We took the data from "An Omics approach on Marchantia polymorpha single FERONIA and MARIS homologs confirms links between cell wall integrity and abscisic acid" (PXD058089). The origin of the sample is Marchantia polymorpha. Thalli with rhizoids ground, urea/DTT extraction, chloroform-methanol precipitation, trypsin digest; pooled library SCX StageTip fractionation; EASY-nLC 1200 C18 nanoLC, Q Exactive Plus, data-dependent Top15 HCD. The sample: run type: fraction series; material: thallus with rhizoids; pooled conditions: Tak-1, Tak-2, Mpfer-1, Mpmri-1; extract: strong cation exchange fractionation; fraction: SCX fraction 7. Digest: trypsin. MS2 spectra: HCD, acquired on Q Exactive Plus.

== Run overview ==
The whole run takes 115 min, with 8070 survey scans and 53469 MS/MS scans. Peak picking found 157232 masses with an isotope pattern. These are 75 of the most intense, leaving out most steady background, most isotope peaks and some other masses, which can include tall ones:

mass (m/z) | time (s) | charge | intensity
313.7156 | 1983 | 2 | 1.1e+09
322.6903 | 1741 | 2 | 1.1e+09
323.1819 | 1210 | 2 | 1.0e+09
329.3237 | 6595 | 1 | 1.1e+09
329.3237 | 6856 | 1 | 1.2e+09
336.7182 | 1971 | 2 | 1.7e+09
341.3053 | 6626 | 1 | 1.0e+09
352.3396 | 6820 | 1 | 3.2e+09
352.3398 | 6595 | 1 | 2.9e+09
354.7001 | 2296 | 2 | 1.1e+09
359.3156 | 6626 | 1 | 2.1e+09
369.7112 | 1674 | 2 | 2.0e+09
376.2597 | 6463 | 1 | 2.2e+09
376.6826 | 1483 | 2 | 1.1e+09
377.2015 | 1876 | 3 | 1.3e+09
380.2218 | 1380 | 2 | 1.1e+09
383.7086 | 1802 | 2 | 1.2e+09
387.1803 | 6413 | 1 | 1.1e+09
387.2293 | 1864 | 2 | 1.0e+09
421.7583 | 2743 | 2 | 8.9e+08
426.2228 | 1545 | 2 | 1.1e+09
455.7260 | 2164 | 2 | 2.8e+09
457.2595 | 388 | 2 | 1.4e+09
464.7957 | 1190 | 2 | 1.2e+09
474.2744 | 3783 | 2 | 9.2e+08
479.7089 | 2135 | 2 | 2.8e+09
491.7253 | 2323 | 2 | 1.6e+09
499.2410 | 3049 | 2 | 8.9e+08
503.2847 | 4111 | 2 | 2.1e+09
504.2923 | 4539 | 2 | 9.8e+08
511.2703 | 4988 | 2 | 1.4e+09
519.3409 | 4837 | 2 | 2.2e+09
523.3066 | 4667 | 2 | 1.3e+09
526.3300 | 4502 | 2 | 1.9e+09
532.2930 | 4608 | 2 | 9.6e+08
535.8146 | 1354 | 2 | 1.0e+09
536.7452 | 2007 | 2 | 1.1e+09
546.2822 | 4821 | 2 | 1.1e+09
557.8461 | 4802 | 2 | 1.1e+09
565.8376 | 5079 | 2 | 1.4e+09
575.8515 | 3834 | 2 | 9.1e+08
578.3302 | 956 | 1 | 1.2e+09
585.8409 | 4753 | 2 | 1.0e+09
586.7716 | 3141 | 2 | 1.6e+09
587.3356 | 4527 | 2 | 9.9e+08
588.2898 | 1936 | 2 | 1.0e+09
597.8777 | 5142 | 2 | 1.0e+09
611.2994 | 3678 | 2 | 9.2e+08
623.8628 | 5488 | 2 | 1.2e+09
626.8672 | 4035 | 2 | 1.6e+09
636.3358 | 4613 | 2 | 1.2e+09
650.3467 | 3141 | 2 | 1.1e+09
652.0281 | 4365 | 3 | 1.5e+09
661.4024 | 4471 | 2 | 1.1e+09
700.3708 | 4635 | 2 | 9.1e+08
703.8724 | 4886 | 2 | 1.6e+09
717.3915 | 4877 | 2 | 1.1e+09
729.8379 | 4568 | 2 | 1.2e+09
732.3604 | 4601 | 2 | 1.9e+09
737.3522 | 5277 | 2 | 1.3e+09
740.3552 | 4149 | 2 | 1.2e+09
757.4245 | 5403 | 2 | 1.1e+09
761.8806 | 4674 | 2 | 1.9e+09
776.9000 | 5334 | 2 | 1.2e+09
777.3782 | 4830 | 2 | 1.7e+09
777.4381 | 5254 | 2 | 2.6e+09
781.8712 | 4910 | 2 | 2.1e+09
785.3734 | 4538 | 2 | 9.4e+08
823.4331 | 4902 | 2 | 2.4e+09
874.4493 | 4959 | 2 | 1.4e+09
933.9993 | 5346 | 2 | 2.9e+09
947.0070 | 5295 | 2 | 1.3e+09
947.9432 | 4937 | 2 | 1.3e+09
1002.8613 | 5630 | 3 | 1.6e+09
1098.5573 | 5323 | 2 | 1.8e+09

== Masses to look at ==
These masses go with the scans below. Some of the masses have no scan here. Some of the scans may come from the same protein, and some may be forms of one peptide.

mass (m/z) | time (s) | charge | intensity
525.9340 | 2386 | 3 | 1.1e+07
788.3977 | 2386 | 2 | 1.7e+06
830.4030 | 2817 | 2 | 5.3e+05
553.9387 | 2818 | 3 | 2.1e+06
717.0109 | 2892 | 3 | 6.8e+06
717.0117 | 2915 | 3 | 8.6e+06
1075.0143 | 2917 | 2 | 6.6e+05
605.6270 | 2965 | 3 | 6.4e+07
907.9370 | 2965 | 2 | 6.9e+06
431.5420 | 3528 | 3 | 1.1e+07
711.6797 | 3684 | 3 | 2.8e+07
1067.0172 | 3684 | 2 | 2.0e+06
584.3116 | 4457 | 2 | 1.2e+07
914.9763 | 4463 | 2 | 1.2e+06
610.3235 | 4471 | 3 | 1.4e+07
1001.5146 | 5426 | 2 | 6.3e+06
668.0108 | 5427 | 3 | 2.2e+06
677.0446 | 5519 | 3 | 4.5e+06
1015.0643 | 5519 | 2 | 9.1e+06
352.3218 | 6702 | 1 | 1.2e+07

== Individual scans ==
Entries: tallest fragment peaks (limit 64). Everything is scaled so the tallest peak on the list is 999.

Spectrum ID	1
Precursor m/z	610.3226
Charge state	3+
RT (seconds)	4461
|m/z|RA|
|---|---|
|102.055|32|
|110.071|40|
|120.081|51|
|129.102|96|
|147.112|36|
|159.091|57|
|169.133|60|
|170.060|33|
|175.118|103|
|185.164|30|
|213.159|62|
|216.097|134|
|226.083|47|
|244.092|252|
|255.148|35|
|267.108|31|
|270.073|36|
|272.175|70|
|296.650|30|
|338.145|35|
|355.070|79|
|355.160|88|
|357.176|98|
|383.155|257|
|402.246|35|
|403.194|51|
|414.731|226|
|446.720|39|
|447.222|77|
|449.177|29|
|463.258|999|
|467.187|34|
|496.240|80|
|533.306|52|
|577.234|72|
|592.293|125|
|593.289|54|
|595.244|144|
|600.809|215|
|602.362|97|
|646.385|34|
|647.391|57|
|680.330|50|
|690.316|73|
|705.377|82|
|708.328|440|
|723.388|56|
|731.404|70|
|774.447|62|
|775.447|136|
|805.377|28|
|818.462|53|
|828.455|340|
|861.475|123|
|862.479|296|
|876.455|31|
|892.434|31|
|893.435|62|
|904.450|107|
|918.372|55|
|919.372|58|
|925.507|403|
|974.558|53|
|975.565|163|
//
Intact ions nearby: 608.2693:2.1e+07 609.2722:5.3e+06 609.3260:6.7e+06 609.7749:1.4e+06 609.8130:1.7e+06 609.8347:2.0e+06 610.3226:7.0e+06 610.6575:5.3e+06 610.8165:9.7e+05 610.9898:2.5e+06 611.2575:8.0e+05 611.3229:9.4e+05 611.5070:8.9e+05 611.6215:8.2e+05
Assigned peaks: a1 = 102.055, H immonium = 110.071, y1 = 175.118, b2 = 267.108, b3 = 338.145, y4 = 402.246, b7^2+ = 403.194, y8^2+ = 414.731, b4-H2O = 449.177, y9^2+ = 463.258, b4 = 467.187, b5-H2O = 577.234, b5 = 595.244, y6 = 602.362, a6 = 680.330, b6-H2O = 690.316, b6 = 708.328, y7 = 731.404, b7 = 805.377, y8 = 828.455, a8 = 876.455, b8 = 904.450, y9 = 925.507
Plausible peptides:
  EHAEQLPVPPESLGGIR [99%]
From: Glutamyl-tRNA reductase (AXG93_2145s1320, A0A176VZK7)

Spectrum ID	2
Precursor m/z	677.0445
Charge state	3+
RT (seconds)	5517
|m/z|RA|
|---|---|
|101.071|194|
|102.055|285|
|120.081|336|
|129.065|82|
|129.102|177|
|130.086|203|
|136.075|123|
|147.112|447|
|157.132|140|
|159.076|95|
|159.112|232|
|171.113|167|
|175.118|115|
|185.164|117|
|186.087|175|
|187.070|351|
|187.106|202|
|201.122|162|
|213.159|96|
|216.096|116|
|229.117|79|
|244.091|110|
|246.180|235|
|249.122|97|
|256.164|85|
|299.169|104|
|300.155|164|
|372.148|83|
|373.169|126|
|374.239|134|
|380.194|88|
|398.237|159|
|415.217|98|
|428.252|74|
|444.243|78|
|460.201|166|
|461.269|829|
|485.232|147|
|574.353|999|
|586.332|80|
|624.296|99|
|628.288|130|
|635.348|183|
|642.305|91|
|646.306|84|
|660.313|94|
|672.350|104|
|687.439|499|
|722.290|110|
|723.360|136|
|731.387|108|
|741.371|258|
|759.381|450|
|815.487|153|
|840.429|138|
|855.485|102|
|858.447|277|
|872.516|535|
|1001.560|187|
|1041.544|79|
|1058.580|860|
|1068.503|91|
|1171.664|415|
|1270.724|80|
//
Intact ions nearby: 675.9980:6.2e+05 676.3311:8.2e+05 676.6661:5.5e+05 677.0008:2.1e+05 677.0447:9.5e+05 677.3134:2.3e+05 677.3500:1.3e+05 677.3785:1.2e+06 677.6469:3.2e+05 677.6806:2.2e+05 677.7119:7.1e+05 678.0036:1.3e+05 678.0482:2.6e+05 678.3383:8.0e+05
Assigned peaks: Q immonium = 101.071, E immonium = 102.055, y1-H2O = 129.102, y1-NH3 = 130.086, y1 = 147.112, int(GE-CO) = 159.076, a2 = 159.112, int(GL) = 171.113, int(LV-CO) = 185.164, int(GQ) = 186.087, int(GE) = 187.070, b2 = 187.106, int(SL) = 201.122, int(LV) = 213.159, int(SQ) = 216.096, int(LD) = 229.117, int(GEG) = 244.091, y2 = 246.180, int(GQI) = 299.169, int(LGE) = 300.155, int(GEGQ) = 372.148, int(SGLD) = 373.169, y3 = 374.239, int(DSLV) = 415.217, y8-NH3^2+ = 428.252, b5 = 444.243, y4 = 461.269, y5 = 574.353, y11^2+ = 586.332, b7-H2O = 628.288, b7 = 646.306, y6 = 687.439, a8 = 731.387, b8-H2O = 741.371, b8 = 759.381, y7 = 815.487, y8-NH3 = 855.485, b9 = 858.447, y8 = 872.516, y9 = 1001.560, y10-NH3 = 1041.544, y10 = 1058.580, y11 = 1171.664, y12 = 1270.724
Plausible peptides:
  VSSGLDSLVLGEGQILSQVK [99%]
From: Glutamyl-tRNA reductase (AXG93_2145s1320, A0A176VZK7)

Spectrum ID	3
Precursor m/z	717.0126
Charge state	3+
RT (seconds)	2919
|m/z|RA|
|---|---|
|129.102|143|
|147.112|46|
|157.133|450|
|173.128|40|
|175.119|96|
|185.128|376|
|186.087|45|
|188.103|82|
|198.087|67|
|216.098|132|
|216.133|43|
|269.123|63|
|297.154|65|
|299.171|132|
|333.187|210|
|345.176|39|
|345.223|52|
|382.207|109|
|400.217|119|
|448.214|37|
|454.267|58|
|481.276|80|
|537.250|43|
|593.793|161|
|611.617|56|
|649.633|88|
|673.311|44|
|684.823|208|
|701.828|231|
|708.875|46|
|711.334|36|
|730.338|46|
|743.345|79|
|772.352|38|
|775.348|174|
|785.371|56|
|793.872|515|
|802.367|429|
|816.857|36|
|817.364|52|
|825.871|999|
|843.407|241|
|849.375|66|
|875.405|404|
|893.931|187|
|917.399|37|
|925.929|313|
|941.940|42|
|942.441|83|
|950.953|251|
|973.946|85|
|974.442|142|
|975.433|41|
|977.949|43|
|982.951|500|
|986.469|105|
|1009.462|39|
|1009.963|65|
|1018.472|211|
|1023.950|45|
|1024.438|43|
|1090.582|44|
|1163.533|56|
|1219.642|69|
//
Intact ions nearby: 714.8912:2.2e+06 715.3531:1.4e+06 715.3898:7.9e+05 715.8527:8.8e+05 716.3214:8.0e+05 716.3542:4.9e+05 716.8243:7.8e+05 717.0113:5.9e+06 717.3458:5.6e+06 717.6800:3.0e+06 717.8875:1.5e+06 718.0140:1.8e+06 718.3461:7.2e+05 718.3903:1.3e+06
Assigned peaks: a2 = 157.133, y1 = 175.119, b2 = 185.128, int(AN) = 186.087, y4-NH3^2+ = 216.098, b3 = 299.171, y3 = 333.187, b4-H2O = 382.207, b4 = 400.217, y4 = 448.214, b5-H2O = 481.276, y9^2+ = 537.250, y10^2+ = 593.793, y12^2+ = 701.828, precursor-NH3^3+ = 711.334, b7-NH3 = 730.338, y13-CH4SO^2+ = 743.345, y13^2+ = 775.348, y14-CH4SO^2+ = 793.872, y7 = 802.367, y14^2+ = 825.871, y15-CH4SO^2+ = 843.407, y15^2+ = 875.405, y16-CH4SO^2+ = 893.931, y8 = 917.399, y16^2+ = 925.929, y17-CH4SO^2+ = 950.953, y17-H2O^2+ = 973.946, y17-NH3^2+ = 974.442, y17^2+ = 982.951, y18-CH4SO^2+ = 986.469, y18-H2O^2+ = 1009.462, y18-NH3^2+ = 1009.963, y18^2+ = 1018.472
Plausible peptides:
  LANTVTM(+15.99)SELRDPQEDSAR [99%]
From: quinol--cytochrome-c reductase (AXG93_3384s1450, A0A176WGF2)

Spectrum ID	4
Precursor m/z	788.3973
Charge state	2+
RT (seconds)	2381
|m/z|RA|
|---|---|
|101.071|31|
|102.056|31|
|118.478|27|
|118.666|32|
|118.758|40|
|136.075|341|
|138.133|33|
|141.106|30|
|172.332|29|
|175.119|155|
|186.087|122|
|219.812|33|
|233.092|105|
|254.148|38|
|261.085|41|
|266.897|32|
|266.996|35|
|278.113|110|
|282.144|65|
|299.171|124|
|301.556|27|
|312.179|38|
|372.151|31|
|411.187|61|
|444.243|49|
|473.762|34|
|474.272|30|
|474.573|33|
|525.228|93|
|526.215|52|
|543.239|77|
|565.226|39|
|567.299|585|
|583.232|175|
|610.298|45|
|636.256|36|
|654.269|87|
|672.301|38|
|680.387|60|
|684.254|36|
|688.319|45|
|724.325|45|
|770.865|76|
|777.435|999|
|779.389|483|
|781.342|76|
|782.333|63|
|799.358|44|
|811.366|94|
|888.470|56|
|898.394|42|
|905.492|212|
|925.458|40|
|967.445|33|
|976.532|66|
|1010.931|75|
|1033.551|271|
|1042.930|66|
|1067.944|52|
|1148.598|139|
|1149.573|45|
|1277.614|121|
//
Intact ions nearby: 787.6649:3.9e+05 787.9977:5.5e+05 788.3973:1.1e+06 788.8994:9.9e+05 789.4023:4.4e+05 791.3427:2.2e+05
Assigned peaks: a1 = 101.071, E immonium = 102.056, y1 = 175.119, b2 = 186.087, b3-NH3 = 282.144, b3 = 299.171, y2 = 312.179, int(DGAQ) = 372.151, b4-NH3 = 411.187, y8-H2O^2+ = 444.243, b5-H2O = 525.228, b5-NH3 = 526.215, b5 = 543.239, y5 = 567.299, b6-NH3 = 583.232, b7-NH3 = 654.269, y6 = 680.387, y7 = 777.435, precursor-H2O^2+ = 779.389, b8-H2O = 781.342, b8-NH3 = 782.333, b8 = 799.358, y8-NH3 = 888.470, y8 = 905.492, y9 = 976.532, y10 = 1033.551, y12 = 1277.614
Plausible peptides:
  QGLEDGAQPLPASHR [99%]
From: Glutamyl-tRNA reductase (AXG93_2145s1320, A0A176VZK7)

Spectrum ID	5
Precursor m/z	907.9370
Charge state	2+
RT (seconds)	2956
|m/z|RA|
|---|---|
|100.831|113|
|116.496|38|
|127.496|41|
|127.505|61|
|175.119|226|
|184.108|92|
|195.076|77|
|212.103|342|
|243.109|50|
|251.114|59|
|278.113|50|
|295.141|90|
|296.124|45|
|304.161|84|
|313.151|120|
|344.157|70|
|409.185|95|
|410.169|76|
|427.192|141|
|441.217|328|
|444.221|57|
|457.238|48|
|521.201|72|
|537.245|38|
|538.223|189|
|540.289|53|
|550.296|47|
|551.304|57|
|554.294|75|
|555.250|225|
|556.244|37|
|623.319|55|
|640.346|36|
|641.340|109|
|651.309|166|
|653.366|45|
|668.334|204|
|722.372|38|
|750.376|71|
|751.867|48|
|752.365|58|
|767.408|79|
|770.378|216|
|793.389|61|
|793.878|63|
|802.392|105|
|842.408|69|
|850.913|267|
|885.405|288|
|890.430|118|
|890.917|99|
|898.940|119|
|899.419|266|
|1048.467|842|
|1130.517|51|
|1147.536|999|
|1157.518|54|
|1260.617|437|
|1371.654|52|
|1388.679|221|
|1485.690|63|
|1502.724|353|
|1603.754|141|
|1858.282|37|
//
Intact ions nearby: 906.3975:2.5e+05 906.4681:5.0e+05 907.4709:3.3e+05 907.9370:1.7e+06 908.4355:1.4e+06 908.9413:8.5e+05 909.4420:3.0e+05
Assigned peaks: y1 = 175.119, a2 = 184.108, b2-NH3 = 195.076, b2 = 212.103, int(NQ) = 243.109, b3-H2O = 295.141, b3-NH3 = 296.124, y2 = 304.161, b3 = 313.151, int(TNQ) = 344.157, b4-H2O = 409.185, b4-NH3 = 410.169, b4 = 427.192, y3 = 441.217, int(TNQI) = 457.238, b5-H2O = 537.245, b5-NH3 = 538.223, y4 = 540.289, int(PTNQI) = 554.294, b5 = 555.250, y5-H2O = 623.319, y5 = 641.340, b6-NH3 = 651.309, int(PTNQIV) = 653.366, b6 = 668.334, b7-NH3 = 750.376, y12^2+ = 751.867, y6-H2O = 752.365, b7 = 767.408, y6 = 770.378, y13-H2O^2+ = 793.389, y13-NH3^2+ = 793.878, y13^2+ = 802.392, y14-NH3^2+ = 842.408, y14^2+ = 850.913, y7 = 885.405, precursor-H2O^2+ = 898.940, precursor-NH3^2+ = 899.419, y8 = 1048.467, y9-NH3 = 1130.517, y9 = 1147.536, b10-NH3 = 1157.518, y10 = 1260.617, y11-NH3 = 1371.654, y11 = 1388.679, y12-NH3 = 1485.690, y12 = 1502.724, y13 = 1603.754
Plausible peptides:
  NPTNQIVYDETVHER [99%]
From: quinol--cytochrome-c reductase (AXG93_3384s1450, A0A176WGF2)

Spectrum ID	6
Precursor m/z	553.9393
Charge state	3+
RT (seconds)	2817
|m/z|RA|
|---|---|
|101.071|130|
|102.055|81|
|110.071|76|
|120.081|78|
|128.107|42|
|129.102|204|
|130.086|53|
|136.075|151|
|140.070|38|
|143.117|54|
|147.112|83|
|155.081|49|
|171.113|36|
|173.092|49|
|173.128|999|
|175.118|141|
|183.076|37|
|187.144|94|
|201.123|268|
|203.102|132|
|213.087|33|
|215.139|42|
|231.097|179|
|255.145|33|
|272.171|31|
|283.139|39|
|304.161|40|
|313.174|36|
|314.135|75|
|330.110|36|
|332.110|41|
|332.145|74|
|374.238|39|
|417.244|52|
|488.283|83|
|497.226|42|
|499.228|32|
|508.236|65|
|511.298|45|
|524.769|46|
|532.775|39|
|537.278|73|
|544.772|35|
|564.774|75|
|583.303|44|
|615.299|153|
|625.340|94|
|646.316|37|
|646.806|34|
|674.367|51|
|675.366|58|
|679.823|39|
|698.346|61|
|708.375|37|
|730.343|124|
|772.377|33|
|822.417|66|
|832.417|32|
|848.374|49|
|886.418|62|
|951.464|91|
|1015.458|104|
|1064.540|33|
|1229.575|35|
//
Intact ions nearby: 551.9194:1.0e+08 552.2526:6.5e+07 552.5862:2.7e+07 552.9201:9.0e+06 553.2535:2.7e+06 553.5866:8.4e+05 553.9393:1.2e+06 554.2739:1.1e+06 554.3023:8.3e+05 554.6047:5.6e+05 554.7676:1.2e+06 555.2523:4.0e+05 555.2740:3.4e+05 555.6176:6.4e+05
Assigned peaks: E immonium = 102.055, H immonium = 110.071, a2 = 173.128, y1 = 175.118, int(TI-CO) = 187.144, b2 = 201.123, int(TE-CO) = 203.102, int(TE-H2O) = 213.087, int(TI) = 215.139, int(TE) = 231.097, y2 = 304.161, y5^2+ = 313.174, int(TET-H2O) = 314.135, int(TET) = 332.145, y3 = 417.244, y4 = 488.283, y8-H2O^2+ = 499.228, y8^2+ = 508.236, y9-CH4SO^2+ = 532.775, y9^2+ = 564.774, y10-CH4SO^2+ = 583.303, y10^2+ = 615.299, y5 = 625.340, y11^2+ = 679.823, y12-CH4SO^2+ = 698.346, y6-CH4SO = 708.375, y12^2+ = 730.343, y6 = 772.377, y7-CH4SO = 822.417, y7 = 886.418, y8-CH4SO = 951.464, y8 = 1015.458, y9-CH4SO = 1064.540
Plausible peptides:
  TVTETIENM(+15.99)HALER [99%]
From: Glutamyl-tRNA reductase (AXG93_2145s1320, A0A176VZK7)

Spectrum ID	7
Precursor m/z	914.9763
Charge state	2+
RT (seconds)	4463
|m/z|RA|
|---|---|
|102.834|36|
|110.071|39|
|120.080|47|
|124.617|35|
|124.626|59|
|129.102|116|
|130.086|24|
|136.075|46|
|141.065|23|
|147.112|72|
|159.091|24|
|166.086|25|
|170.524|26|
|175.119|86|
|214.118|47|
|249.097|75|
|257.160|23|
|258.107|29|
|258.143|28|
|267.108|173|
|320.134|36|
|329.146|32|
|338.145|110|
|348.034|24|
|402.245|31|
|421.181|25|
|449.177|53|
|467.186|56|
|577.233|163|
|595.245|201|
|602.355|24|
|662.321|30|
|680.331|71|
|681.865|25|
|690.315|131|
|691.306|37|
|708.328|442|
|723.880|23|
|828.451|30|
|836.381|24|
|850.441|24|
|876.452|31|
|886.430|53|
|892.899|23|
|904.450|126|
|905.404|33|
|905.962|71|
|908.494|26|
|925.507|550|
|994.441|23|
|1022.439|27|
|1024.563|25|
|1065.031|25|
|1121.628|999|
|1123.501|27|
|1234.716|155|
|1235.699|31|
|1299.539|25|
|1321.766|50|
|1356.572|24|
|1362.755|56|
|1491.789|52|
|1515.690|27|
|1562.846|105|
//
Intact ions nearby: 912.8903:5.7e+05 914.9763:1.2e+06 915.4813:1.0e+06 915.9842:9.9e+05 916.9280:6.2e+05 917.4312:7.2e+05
The same neutral mass as scan 1, at another charge and at about the same time. The peaks in common include scan 1's b5, b6, b8, y1, y4, y6, y8 and y9.
Assigned peaks: H immonium = 110.071, y1 = 175.119, b2-H2O = 249.097, int(EQ) = 258.107, int(SLG) = 258.143, b2 = 267.108, b3-H2O = 320.134, int(AEQ) = 329.146, b3 = 338.145, y4 = 402.245, b4-H2O = 449.177, b4 = 467.186, b5-H2O = 577.233, b5 = 595.245, y6 = 602.355, a6 = 680.331, b6-H2O = 690.315, b6-NH3 = 691.306, b6 = 708.328, y8 = 828.451, a8 = 876.452, b8-H2O = 886.430, b8 = 904.450, precursor-H2O^2+ = 905.962, y9 = 925.507, y10 = 1024.563, y11 = 1121.628, y12 = 1234.716, y13 = 1362.755, y15 = 1562.846
Plausible peptides:
  EHAEQLPVPPESLGGIR [90%]
From: Glutamyl-tRNA reductase (AXG93_2145s1320, A0A176VZK7)

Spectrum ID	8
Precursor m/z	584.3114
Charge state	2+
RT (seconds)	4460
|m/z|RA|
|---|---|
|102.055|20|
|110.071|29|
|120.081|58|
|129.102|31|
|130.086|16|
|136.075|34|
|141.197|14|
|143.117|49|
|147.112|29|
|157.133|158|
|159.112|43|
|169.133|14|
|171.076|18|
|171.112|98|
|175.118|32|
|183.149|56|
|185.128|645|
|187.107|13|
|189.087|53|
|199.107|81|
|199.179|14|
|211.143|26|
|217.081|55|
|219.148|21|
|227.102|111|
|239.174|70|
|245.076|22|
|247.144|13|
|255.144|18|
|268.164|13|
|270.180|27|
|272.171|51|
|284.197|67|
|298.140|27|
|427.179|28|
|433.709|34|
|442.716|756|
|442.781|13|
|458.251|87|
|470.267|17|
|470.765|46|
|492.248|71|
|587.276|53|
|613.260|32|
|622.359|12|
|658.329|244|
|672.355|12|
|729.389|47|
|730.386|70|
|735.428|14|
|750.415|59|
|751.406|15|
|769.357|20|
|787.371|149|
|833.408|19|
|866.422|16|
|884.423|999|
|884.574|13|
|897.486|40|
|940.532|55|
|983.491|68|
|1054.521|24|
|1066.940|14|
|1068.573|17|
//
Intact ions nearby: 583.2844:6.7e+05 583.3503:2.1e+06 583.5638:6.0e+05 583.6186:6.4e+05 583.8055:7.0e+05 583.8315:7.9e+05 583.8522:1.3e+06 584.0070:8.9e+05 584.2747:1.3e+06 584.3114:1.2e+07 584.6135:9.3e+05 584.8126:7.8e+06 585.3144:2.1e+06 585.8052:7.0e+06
Assigned peaks: E immonium = 102.055, int(AV-CO) = 143.117, a2 = 157.133, int(AV) = 171.112, y1 = 175.118, b2 = 185.128, int(PE-CO) = 199.107, int(PE) = 227.102, y2-NH3 = 255.144, int(AVP) = 268.164, y2 = 272.171, b3 = 284.197, int(PEA) = 298.140, int(PEAE) = 427.179, y7-H2O^2+ = 433.709, y7^2+ = 442.716, y3 = 458.251, y8^2+ = 492.248, int(PEAEW) = 613.260, y5 = 658.329, y6-H2O = 769.357, y6 = 787.371, y7 = 884.423, y8 = 983.491, y9 = 1054.521
Plausible peptides:
  LAVPEAEWPR [99%]
From: Glutamyl-tRNA reductase (AXG93_2145s1320, A0A176VZK7)

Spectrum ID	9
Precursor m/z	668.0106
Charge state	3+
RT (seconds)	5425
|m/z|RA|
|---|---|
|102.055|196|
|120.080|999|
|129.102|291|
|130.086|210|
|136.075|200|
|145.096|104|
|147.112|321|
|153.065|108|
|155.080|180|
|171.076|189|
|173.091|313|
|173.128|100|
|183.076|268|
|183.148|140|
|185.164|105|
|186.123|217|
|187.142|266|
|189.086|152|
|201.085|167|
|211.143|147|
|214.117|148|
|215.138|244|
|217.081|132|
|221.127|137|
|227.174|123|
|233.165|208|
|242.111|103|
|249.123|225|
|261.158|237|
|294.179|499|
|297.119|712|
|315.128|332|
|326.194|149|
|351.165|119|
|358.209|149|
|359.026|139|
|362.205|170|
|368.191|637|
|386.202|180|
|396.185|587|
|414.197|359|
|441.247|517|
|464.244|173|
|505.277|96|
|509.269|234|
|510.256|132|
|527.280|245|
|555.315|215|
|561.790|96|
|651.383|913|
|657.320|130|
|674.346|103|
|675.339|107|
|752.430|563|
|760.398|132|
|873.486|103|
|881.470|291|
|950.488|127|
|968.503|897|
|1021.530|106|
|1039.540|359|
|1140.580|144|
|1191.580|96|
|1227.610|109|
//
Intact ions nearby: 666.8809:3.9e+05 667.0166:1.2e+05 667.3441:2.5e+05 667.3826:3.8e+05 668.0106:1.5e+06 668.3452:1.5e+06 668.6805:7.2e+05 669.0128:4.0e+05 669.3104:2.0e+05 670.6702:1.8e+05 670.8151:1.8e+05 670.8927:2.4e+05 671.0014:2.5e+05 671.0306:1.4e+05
Assigned peaks: a1 = 102.055, F immonium = 120.080, y1-H2O = 129.102, y1-NH3 = 130.086, y1 = 147.112, int(TS-H2O) = 171.076, a2 = 173.091, b2-H2O = 183.076, int(PL-CO) = 183.148, int(NV-CO) = 186.123, int(TS) = 189.086, b2 = 201.085, int(PL) = 211.143, int(NV) = 214.117, int(SE) = 217.081, y3^2+ = 221.127, int(IF-CO) = 233.165, int(FT) = 249.123, int(IF) = 261.158, y2 = 294.179, b3-H2O = 297.119, b3 = 315.128, y5^2+ = 326.194, int(PLF) = 358.209, int(IFT) = 362.205, a4 = 386.202, b4-H2O = 396.185, b4 = 414.197, y3 = 441.247, int(PLFF) = 505.277, b5-H2O = 509.269, b5-NH3 = 510.256, b5 = 527.280, y10-H2O^2+ = 561.790, y5 = 651.383, b6-NH3 = 657.320, b6 = 674.346, y6 = 752.430, y7 = 881.470, y8-H2O = 950.488, y8 = 968.503, y9-H2O = 1021.530, y9 = 1039.540, y10 = 1140.580, y11 = 1227.610
Plausible peptides:
  EANVIFTSTASETPLFFK [99%]
From: Glutamyl-tRNA reductase (AXG93_2145s1320, A0A176VZK7)

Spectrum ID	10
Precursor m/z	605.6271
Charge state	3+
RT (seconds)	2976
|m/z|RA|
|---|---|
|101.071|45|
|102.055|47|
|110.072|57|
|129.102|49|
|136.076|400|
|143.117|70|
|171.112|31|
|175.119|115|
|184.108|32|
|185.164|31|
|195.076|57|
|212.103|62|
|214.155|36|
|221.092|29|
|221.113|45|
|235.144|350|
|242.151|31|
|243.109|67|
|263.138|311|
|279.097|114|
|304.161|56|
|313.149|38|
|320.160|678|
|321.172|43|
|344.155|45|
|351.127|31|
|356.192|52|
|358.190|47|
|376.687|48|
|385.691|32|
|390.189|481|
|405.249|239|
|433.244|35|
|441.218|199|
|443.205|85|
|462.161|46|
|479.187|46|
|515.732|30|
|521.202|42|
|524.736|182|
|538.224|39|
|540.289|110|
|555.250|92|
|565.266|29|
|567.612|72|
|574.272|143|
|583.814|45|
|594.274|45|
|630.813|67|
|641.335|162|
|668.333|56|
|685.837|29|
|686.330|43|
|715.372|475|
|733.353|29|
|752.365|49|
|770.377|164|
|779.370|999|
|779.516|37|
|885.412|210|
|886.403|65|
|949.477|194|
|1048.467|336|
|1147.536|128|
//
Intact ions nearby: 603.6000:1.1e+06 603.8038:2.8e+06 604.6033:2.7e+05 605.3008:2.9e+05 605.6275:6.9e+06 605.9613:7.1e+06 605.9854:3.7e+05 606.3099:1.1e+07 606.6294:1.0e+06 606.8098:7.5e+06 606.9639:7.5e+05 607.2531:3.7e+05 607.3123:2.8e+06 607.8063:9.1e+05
The same neutral mass as scan 5, at another charge and at about the same time. The peaks in common include scan 5's y2, y3, y4, y5, y6, y7, y8 and y9.
Assigned peaks: Q immonium = 101.071, E immonium = 102.055, H immonium = 110.072, Y immonium = 136.076, y1 = 175.119, a2 = 184.108, b2-NH3 = 195.076, b2 = 212.103, y3^2+ = 221.113, y2 = 304.161, b3 = 313.149, y5^2+ = 321.172, int(TNQ) = 344.155, int(NQI) = 356.192, y6-H2O^2+ = 376.687, y6^2+ = 385.691, y3 = 441.218, y7^2+ = 443.205, y8-H2O^2+ = 515.732, y8^2+ = 524.736, b5-NH3 = 538.224, y4 = 540.289, b5 = 555.250, y9-H2O^2+ = 565.266, y14^3+ = 567.612, y9^2+ = 574.272, y10^2+ = 630.813, y5 = 641.335, b6 = 668.333, y11-H2O^2+ = 685.837, y11-NH3^2+ = 686.330, y6-H2O = 752.365, y6 = 770.377, y7 = 885.412, y8 = 1048.467, y9 = 1147.536
Plausible peptides:
  NPTNQIVYDETVHER [99%]
From: quinol--cytochrome-c reductase (AXG93_3384s1450, A0A176WGF2)

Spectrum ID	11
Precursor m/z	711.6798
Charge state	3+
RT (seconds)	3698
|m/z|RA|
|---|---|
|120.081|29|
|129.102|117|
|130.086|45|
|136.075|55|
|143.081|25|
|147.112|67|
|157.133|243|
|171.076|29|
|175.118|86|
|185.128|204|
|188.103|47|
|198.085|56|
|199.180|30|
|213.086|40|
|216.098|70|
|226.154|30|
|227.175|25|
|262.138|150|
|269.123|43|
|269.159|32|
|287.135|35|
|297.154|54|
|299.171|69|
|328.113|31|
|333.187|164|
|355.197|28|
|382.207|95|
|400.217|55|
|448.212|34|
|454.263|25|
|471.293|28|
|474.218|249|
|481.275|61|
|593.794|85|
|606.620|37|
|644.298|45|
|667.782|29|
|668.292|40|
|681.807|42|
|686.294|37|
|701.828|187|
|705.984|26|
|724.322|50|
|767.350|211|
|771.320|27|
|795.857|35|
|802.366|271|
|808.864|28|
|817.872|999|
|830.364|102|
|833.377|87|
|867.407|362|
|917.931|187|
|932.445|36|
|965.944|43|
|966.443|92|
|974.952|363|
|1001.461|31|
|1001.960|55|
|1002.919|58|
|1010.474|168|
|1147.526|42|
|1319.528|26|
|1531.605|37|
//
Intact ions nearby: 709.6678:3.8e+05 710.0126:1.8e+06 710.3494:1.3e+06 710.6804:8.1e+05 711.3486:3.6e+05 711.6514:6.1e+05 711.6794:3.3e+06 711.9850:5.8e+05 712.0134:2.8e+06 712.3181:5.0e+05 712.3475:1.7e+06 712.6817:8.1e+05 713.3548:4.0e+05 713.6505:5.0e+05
Against scan 3, the neutral mass is about 16.00 Da lighter. Shared peaks include scan 3's b3, b4, y1, y3, y4, y7, y10^2+ and y12^2+. Shifted by that mass, divided by the ion's charge: scan 3's y13^2+ to 767.350, y14^2+ to 817.872, y15^2+ to 867.407, y16^2+ to 917.931, y17^2+ to 974.952.
Assigned peaks: a2 = 157.133, y1 = 175.118, b2 = 185.128, int(DP) = 213.086, y4-NH3^2+ = 216.098, int(ANT-H2O) = 269.123, int(ANT) = 287.135, b3 = 299.171, y3 = 333.187, b4-H2O = 382.207, b4 = 400.217, y4 = 448.212, b5-H2O = 481.275, y10^2+ = 593.794, y12^2+ = 701.828, y13^2+ = 767.350, y7 = 802.366, y14-H2O^2+ = 808.864, y14^2+ = 817.872, y15^2+ = 867.407, y16^2+ = 917.931, y17-H2O^2+ = 965.944, y17-NH3^2+ = 966.443, y17^2+ = 974.952, y18-H2O^2+ = 1001.461, y18-NH3^2+ = 1001.960, y18^2+ = 1010.474
Plausible peptides:
  LANTVTMSELRDPQEDSAR [99%]
From: quinol--cytochrome-c reductase (AXG93_3384s1450, A0A176WGF2)

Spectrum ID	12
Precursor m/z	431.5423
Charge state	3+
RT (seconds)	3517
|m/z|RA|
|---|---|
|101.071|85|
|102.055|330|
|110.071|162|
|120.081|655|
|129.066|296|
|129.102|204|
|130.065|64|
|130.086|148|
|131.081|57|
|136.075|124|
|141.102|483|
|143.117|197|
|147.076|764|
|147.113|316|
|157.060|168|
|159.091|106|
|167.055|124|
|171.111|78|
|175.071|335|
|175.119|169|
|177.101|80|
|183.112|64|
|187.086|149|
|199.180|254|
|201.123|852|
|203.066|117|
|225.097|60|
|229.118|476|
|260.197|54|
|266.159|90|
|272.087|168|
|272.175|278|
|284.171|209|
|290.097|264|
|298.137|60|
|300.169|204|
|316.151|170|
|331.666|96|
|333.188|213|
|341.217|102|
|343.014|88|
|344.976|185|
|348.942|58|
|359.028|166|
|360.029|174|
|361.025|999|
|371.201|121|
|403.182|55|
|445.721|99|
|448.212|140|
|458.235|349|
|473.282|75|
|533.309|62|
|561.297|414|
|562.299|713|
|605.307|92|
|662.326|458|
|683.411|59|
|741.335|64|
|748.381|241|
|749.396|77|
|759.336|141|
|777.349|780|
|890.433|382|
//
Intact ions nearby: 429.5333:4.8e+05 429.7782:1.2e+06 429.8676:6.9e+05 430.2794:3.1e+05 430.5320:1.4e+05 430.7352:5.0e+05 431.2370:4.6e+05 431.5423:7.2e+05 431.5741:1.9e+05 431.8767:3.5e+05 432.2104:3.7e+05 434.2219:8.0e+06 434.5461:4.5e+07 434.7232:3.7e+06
Assigned peaks: H immonium = 110.071, F immonium = 120.081, y1-H2O = 129.102, y1-NH3 = 130.086, a2 = 147.076, y1 = 147.113, b2-H2O = 157.060, b2 = 175.071, y3-H2O^2+ = 177.101, y2-H2O = 266.159, b3-H2O = 272.087, y2 = 284.171, b3 = 290.097, int(SDL-H2O) = 298.137, int(SDL) = 316.151, y6^2+ = 331.666, y3 = 371.201, b4 = 403.182, y8^2+ = 445.721, y4 = 458.235, y5 = 605.307, y6 = 662.326, y7-H2O = 759.336, y7 = 777.349, y8 = 890.433
Plausible peptides:
  SSDLLDGFSSHK [99%]
From: Aminotransferase class I/classII large domain-containing protein (AXG93_496s1190, A0A176VR21)

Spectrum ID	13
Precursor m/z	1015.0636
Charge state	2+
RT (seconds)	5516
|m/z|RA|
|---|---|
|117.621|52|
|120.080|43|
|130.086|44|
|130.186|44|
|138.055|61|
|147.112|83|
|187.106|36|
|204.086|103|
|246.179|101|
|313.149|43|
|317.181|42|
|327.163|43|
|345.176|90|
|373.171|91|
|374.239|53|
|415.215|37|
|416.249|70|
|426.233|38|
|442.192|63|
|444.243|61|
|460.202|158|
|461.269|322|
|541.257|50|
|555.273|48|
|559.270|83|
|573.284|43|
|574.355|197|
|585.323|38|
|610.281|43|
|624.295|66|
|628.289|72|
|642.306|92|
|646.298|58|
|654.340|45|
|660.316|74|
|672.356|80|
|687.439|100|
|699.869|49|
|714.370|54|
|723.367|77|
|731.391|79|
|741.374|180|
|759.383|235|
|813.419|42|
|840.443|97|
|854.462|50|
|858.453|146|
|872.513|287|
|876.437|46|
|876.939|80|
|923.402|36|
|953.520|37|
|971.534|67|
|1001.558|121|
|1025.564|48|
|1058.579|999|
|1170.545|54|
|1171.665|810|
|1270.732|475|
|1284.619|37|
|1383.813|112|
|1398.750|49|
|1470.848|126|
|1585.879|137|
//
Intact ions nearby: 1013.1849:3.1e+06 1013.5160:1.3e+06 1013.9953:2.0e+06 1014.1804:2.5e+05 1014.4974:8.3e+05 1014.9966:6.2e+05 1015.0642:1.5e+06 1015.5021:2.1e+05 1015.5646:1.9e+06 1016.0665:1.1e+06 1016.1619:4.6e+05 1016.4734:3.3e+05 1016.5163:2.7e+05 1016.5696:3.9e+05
Same neutral mass as scan 2, in a different charge state and at about the same time. Shared peaks include that scan's y4, y5, y6, y8, y9, y10, y11 and y12.
Assigned peaks: y1-NH3 = 130.086, y1 = 147.112, b2 = 187.106, y2 = 246.179, b4-H2O = 313.149, int(SSGL) = 345.176, int(SGLD) = 373.171, y3 = 374.239, int(DSLV) = 415.215, a5 = 416.249, b5-H2O = 426.233, b5 = 444.243, y4 = 461.269, b6-H2O = 541.257, b6 = 559.270, y5 = 574.355, b7-H2O = 628.289, b7 = 646.298, y6 = 687.439, a8 = 731.391, b8-H2O = 741.374, b8 = 759.383, b9-H2O = 840.443, b9 = 858.453, y8 = 872.513, b10-H2O = 953.520, b10 = 971.534, y9 = 1001.558, y10 = 1058.579, y11 = 1171.665, y12 = 1270.732, y13 = 1383.813, y14 = 1470.848, y15 = 1585.879
Plausible peptides:
  VSSGLDSLVLGEGQILSQVK [99%]
From: Glutamyl-tRNA reductase (AXG93_2145s1320, A0A176VZK7)

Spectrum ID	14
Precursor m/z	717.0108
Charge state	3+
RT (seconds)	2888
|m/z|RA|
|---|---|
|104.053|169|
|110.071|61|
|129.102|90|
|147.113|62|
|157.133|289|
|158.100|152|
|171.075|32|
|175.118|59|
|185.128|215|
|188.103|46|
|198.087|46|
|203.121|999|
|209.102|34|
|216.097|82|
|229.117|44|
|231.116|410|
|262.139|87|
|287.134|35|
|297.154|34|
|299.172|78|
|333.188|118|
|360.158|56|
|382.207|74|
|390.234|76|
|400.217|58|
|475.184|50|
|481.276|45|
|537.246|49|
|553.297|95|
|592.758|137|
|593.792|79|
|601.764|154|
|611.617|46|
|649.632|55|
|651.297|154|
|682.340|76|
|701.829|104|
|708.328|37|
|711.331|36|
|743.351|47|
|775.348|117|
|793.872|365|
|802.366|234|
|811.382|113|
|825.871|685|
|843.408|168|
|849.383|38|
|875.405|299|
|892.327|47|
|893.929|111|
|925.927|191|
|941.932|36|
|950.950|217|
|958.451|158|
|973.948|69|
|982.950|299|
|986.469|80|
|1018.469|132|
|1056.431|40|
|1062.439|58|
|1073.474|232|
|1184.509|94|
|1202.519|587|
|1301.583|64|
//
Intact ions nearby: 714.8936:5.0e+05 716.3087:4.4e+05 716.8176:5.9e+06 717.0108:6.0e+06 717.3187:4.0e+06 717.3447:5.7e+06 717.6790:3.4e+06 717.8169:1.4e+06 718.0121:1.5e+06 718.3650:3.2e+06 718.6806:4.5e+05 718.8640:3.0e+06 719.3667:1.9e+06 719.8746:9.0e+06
Same precursor as scan 3. The peaks in common include that scan's y10^2+, y12^2+, y13^2+, y14^2+, y15^2+, y16^2+, y17^2+ and y18^2+.
Assigned peaks: M immonium = 104.053, a2 = 157.133, y1 = 175.118, b2 = 185.128, y4-NH3^2+ = 216.097, int(ANT) = 287.134, b3 = 299.172, y3 = 333.188, b4-H2O = 382.207, b4 = 400.217, b5-H2O = 481.276, y9^2+ = 537.246, y10^2+ = 593.792, y12^2+ = 701.829, precursor-NH3^3+ = 711.331, y13-CH4SO^2+ = 743.351, y13^2+ = 775.348, y14-CH4SO^2+ = 793.872, y7 = 802.366, y14^2+ = 825.871, y15-CH4SO^2+ = 843.408, y15^2+ = 875.405, y16-CH4SO^2+ = 893.929, y16^2+ = 925.927, y17-CH4SO^2+ = 950.950, y17-H2O^2+ = 973.948, y17^2+ = 982.950, y18-CH4SO^2+ = 986.469, y18^2+ = 1018.469
Plausible peptides:
  LANTVTM(+15.99)SELRDPQEDSAR [99%]
From: quinol--cytochrome-c reductase (AXG93_3384s1450, A0A176WGF2)
Likely interfering peptide: MVEDFEEYKDK [z=2] - y1 = 147.113, b2 = 231.116, y2 = 262.139, b3 = 360.158, y3 = 390.234, b4 = 475.184, y4 = 553.297, y5 = 682.340, y6 = 811.382, y7 = 958.451, y8 = 1073.474, y9 = 1202.519, y10 = 1301.583

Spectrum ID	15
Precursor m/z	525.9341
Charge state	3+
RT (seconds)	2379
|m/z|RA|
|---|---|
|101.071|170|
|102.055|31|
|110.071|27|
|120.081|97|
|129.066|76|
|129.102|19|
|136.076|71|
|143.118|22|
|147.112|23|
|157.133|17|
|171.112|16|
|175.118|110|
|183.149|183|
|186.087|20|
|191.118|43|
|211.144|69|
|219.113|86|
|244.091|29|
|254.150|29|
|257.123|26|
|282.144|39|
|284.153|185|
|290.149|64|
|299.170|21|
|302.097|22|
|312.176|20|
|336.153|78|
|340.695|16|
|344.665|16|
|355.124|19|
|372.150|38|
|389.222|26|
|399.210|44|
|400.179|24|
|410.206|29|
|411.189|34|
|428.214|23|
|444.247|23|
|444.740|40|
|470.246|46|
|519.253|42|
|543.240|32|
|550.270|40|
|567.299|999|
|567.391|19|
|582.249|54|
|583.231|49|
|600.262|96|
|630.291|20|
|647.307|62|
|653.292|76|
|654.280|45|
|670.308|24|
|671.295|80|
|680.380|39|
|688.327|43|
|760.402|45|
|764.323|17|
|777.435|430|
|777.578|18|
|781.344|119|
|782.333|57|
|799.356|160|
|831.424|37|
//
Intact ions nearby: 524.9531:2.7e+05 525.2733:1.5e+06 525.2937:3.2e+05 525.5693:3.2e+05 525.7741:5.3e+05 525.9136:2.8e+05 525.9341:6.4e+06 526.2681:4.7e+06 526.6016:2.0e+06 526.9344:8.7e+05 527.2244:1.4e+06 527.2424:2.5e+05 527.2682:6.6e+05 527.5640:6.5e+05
The same neutral mass as scan 4, in a different charge state and at about the same time. Recurring here: that scan's b3, b5, b8, y1, y2, y5, y6 and y7.
Assigned peaks: a1 = 101.071, E immonium = 102.055, H immonium = 110.071, int(GA) = 129.066, int(GL-CO) = 143.118, int(GL) = 171.112, y1 = 175.118, int(PL-CO) = 183.149, b2 = 186.087, int(PL) = 211.144, int(DGA) = 244.091, int(GAQ) = 257.123, b3-NH3 = 282.144, y5^2+ = 284.153, b3 = 299.170, int(EDG) = 302.097, y2 = 312.176, y6^2+ = 340.695, int(DGAQ) = 372.150, y7^2+ = 389.222, y3 = 399.210, b4-H2O = 410.206, b4-NH3 = 411.189, b4 = 428.214, y8-H2O^2+ = 444.247, y8-NH3^2+ = 444.740, y4 = 470.246, b5 = 543.240, y5-NH3 = 550.270, y5 = 567.299, b6-H2O = 582.249, b6-NH3 = 583.231, b6 = 600.262, b7-H2O = 653.292, b7 = 671.295, y6 = 680.380, y7-NH3 = 760.402, y7 = 777.435, b8-H2O = 781.344, b8-NH3 = 782.333, b8 = 799.356
Plausible peptides:
  QGLEDGAQPLPASHR [99%]
From: Glutamyl-tRNA reductase (AXG93_2145s1320, A0A176VZK7)

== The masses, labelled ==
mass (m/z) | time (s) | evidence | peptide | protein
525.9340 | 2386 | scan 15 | QGLEDGAQPLPASHR | Glutamyl-tRNA reductase (A0A176VZK7)
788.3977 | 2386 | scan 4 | QGLEDGAQPLPASHR | Glutamyl-tRNA reductase (A0A176VZK7)
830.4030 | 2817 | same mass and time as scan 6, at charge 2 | TVTETIENM(+15.99)HALER | Glutamyl-tRNA reductase (A0A176VZK7)
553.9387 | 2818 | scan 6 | TVTETIENM(+15.99)HALER | Glutamyl-tRNA reductase (A0A176VZK7)
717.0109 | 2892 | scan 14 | LANTVTM(+15.99)SELRDPQEDSAR | quinol--cytochrome-c reductase (A0A176WGF2)
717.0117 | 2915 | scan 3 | LANTVTM(+15.99)SELRDPQEDSAR | quinol--cytochrome-c reductase (A0A176WGF2)
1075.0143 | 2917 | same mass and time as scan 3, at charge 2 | LANTVTM(+15.99)SELRDPQEDSAR | quinol--cytochrome-c reductase (A0A176WGF2)
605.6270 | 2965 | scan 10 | NPTNQIVYDETVHER | quinol--cytochrome-c reductase (A0A176WGF2)
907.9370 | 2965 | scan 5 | NPTNQIVYDETVHER | quinol--cytochrome-c reductase (A0A176WGF2)
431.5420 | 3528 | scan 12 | SSDLLDGFSSHK | Aminotransferase class I/classII large domain-containing protein (A0A176VR21)
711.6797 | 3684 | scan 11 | LANTVTMSELRDPQEDSAR | quinol--cytochrome-c reductase (A0A176WGF2)
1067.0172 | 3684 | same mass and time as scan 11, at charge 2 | LANTVTMSELRDPQEDSAR | quinol--cytochrome-c reductase (A0A176WGF2)
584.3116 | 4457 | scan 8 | LAVPEAEWPR | Glutamyl-tRNA reductase (A0A176VZK7)
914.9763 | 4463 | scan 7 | EHAEQLPVPPESLGGIR | Glutamyl-tRNA reductase (A0A176VZK7)
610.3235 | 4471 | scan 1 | EHAEQLPVPPESLGGIR | Glutamyl-tRNA reductase (A0A176VZK7)
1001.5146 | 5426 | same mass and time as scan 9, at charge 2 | EANVIFTSTASETPLFFK | Glutamyl-tRNA reductase (A0A176VZK7)
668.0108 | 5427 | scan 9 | EANVIFTSTASETPLFFK | Glutamyl-tRNA reductase (A0A176VZK7)
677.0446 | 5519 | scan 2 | VSSGLDSLVLGEGQILSQVK | Glutamyl-tRNA reductase (A0A176VZK7)
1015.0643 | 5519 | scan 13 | VSSGLDSLVLGEGQILSQVK | Glutamyl-tRNA reductase (A0A176VZK7)
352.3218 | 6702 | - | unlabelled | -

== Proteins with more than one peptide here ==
- Scans 1, 2, 4, 6, 7, 8, 9, 13 and 15: 6 peptides of Glutamyl-tRNA reductase (AXG93_2145s1320, A0A176VZK7). These scans cover residues 69-83, 128-137, 210-229, 354-388 and 521-534 of its 558 residues.
- Scans 3, 5, 10, 11 and 14: 2 peptides of quinol--cytochrome-c reductase (AXG93_3384s1450, A0A176WGF2). These scans cover residues 114-128 and 212-230 of its 300 residues.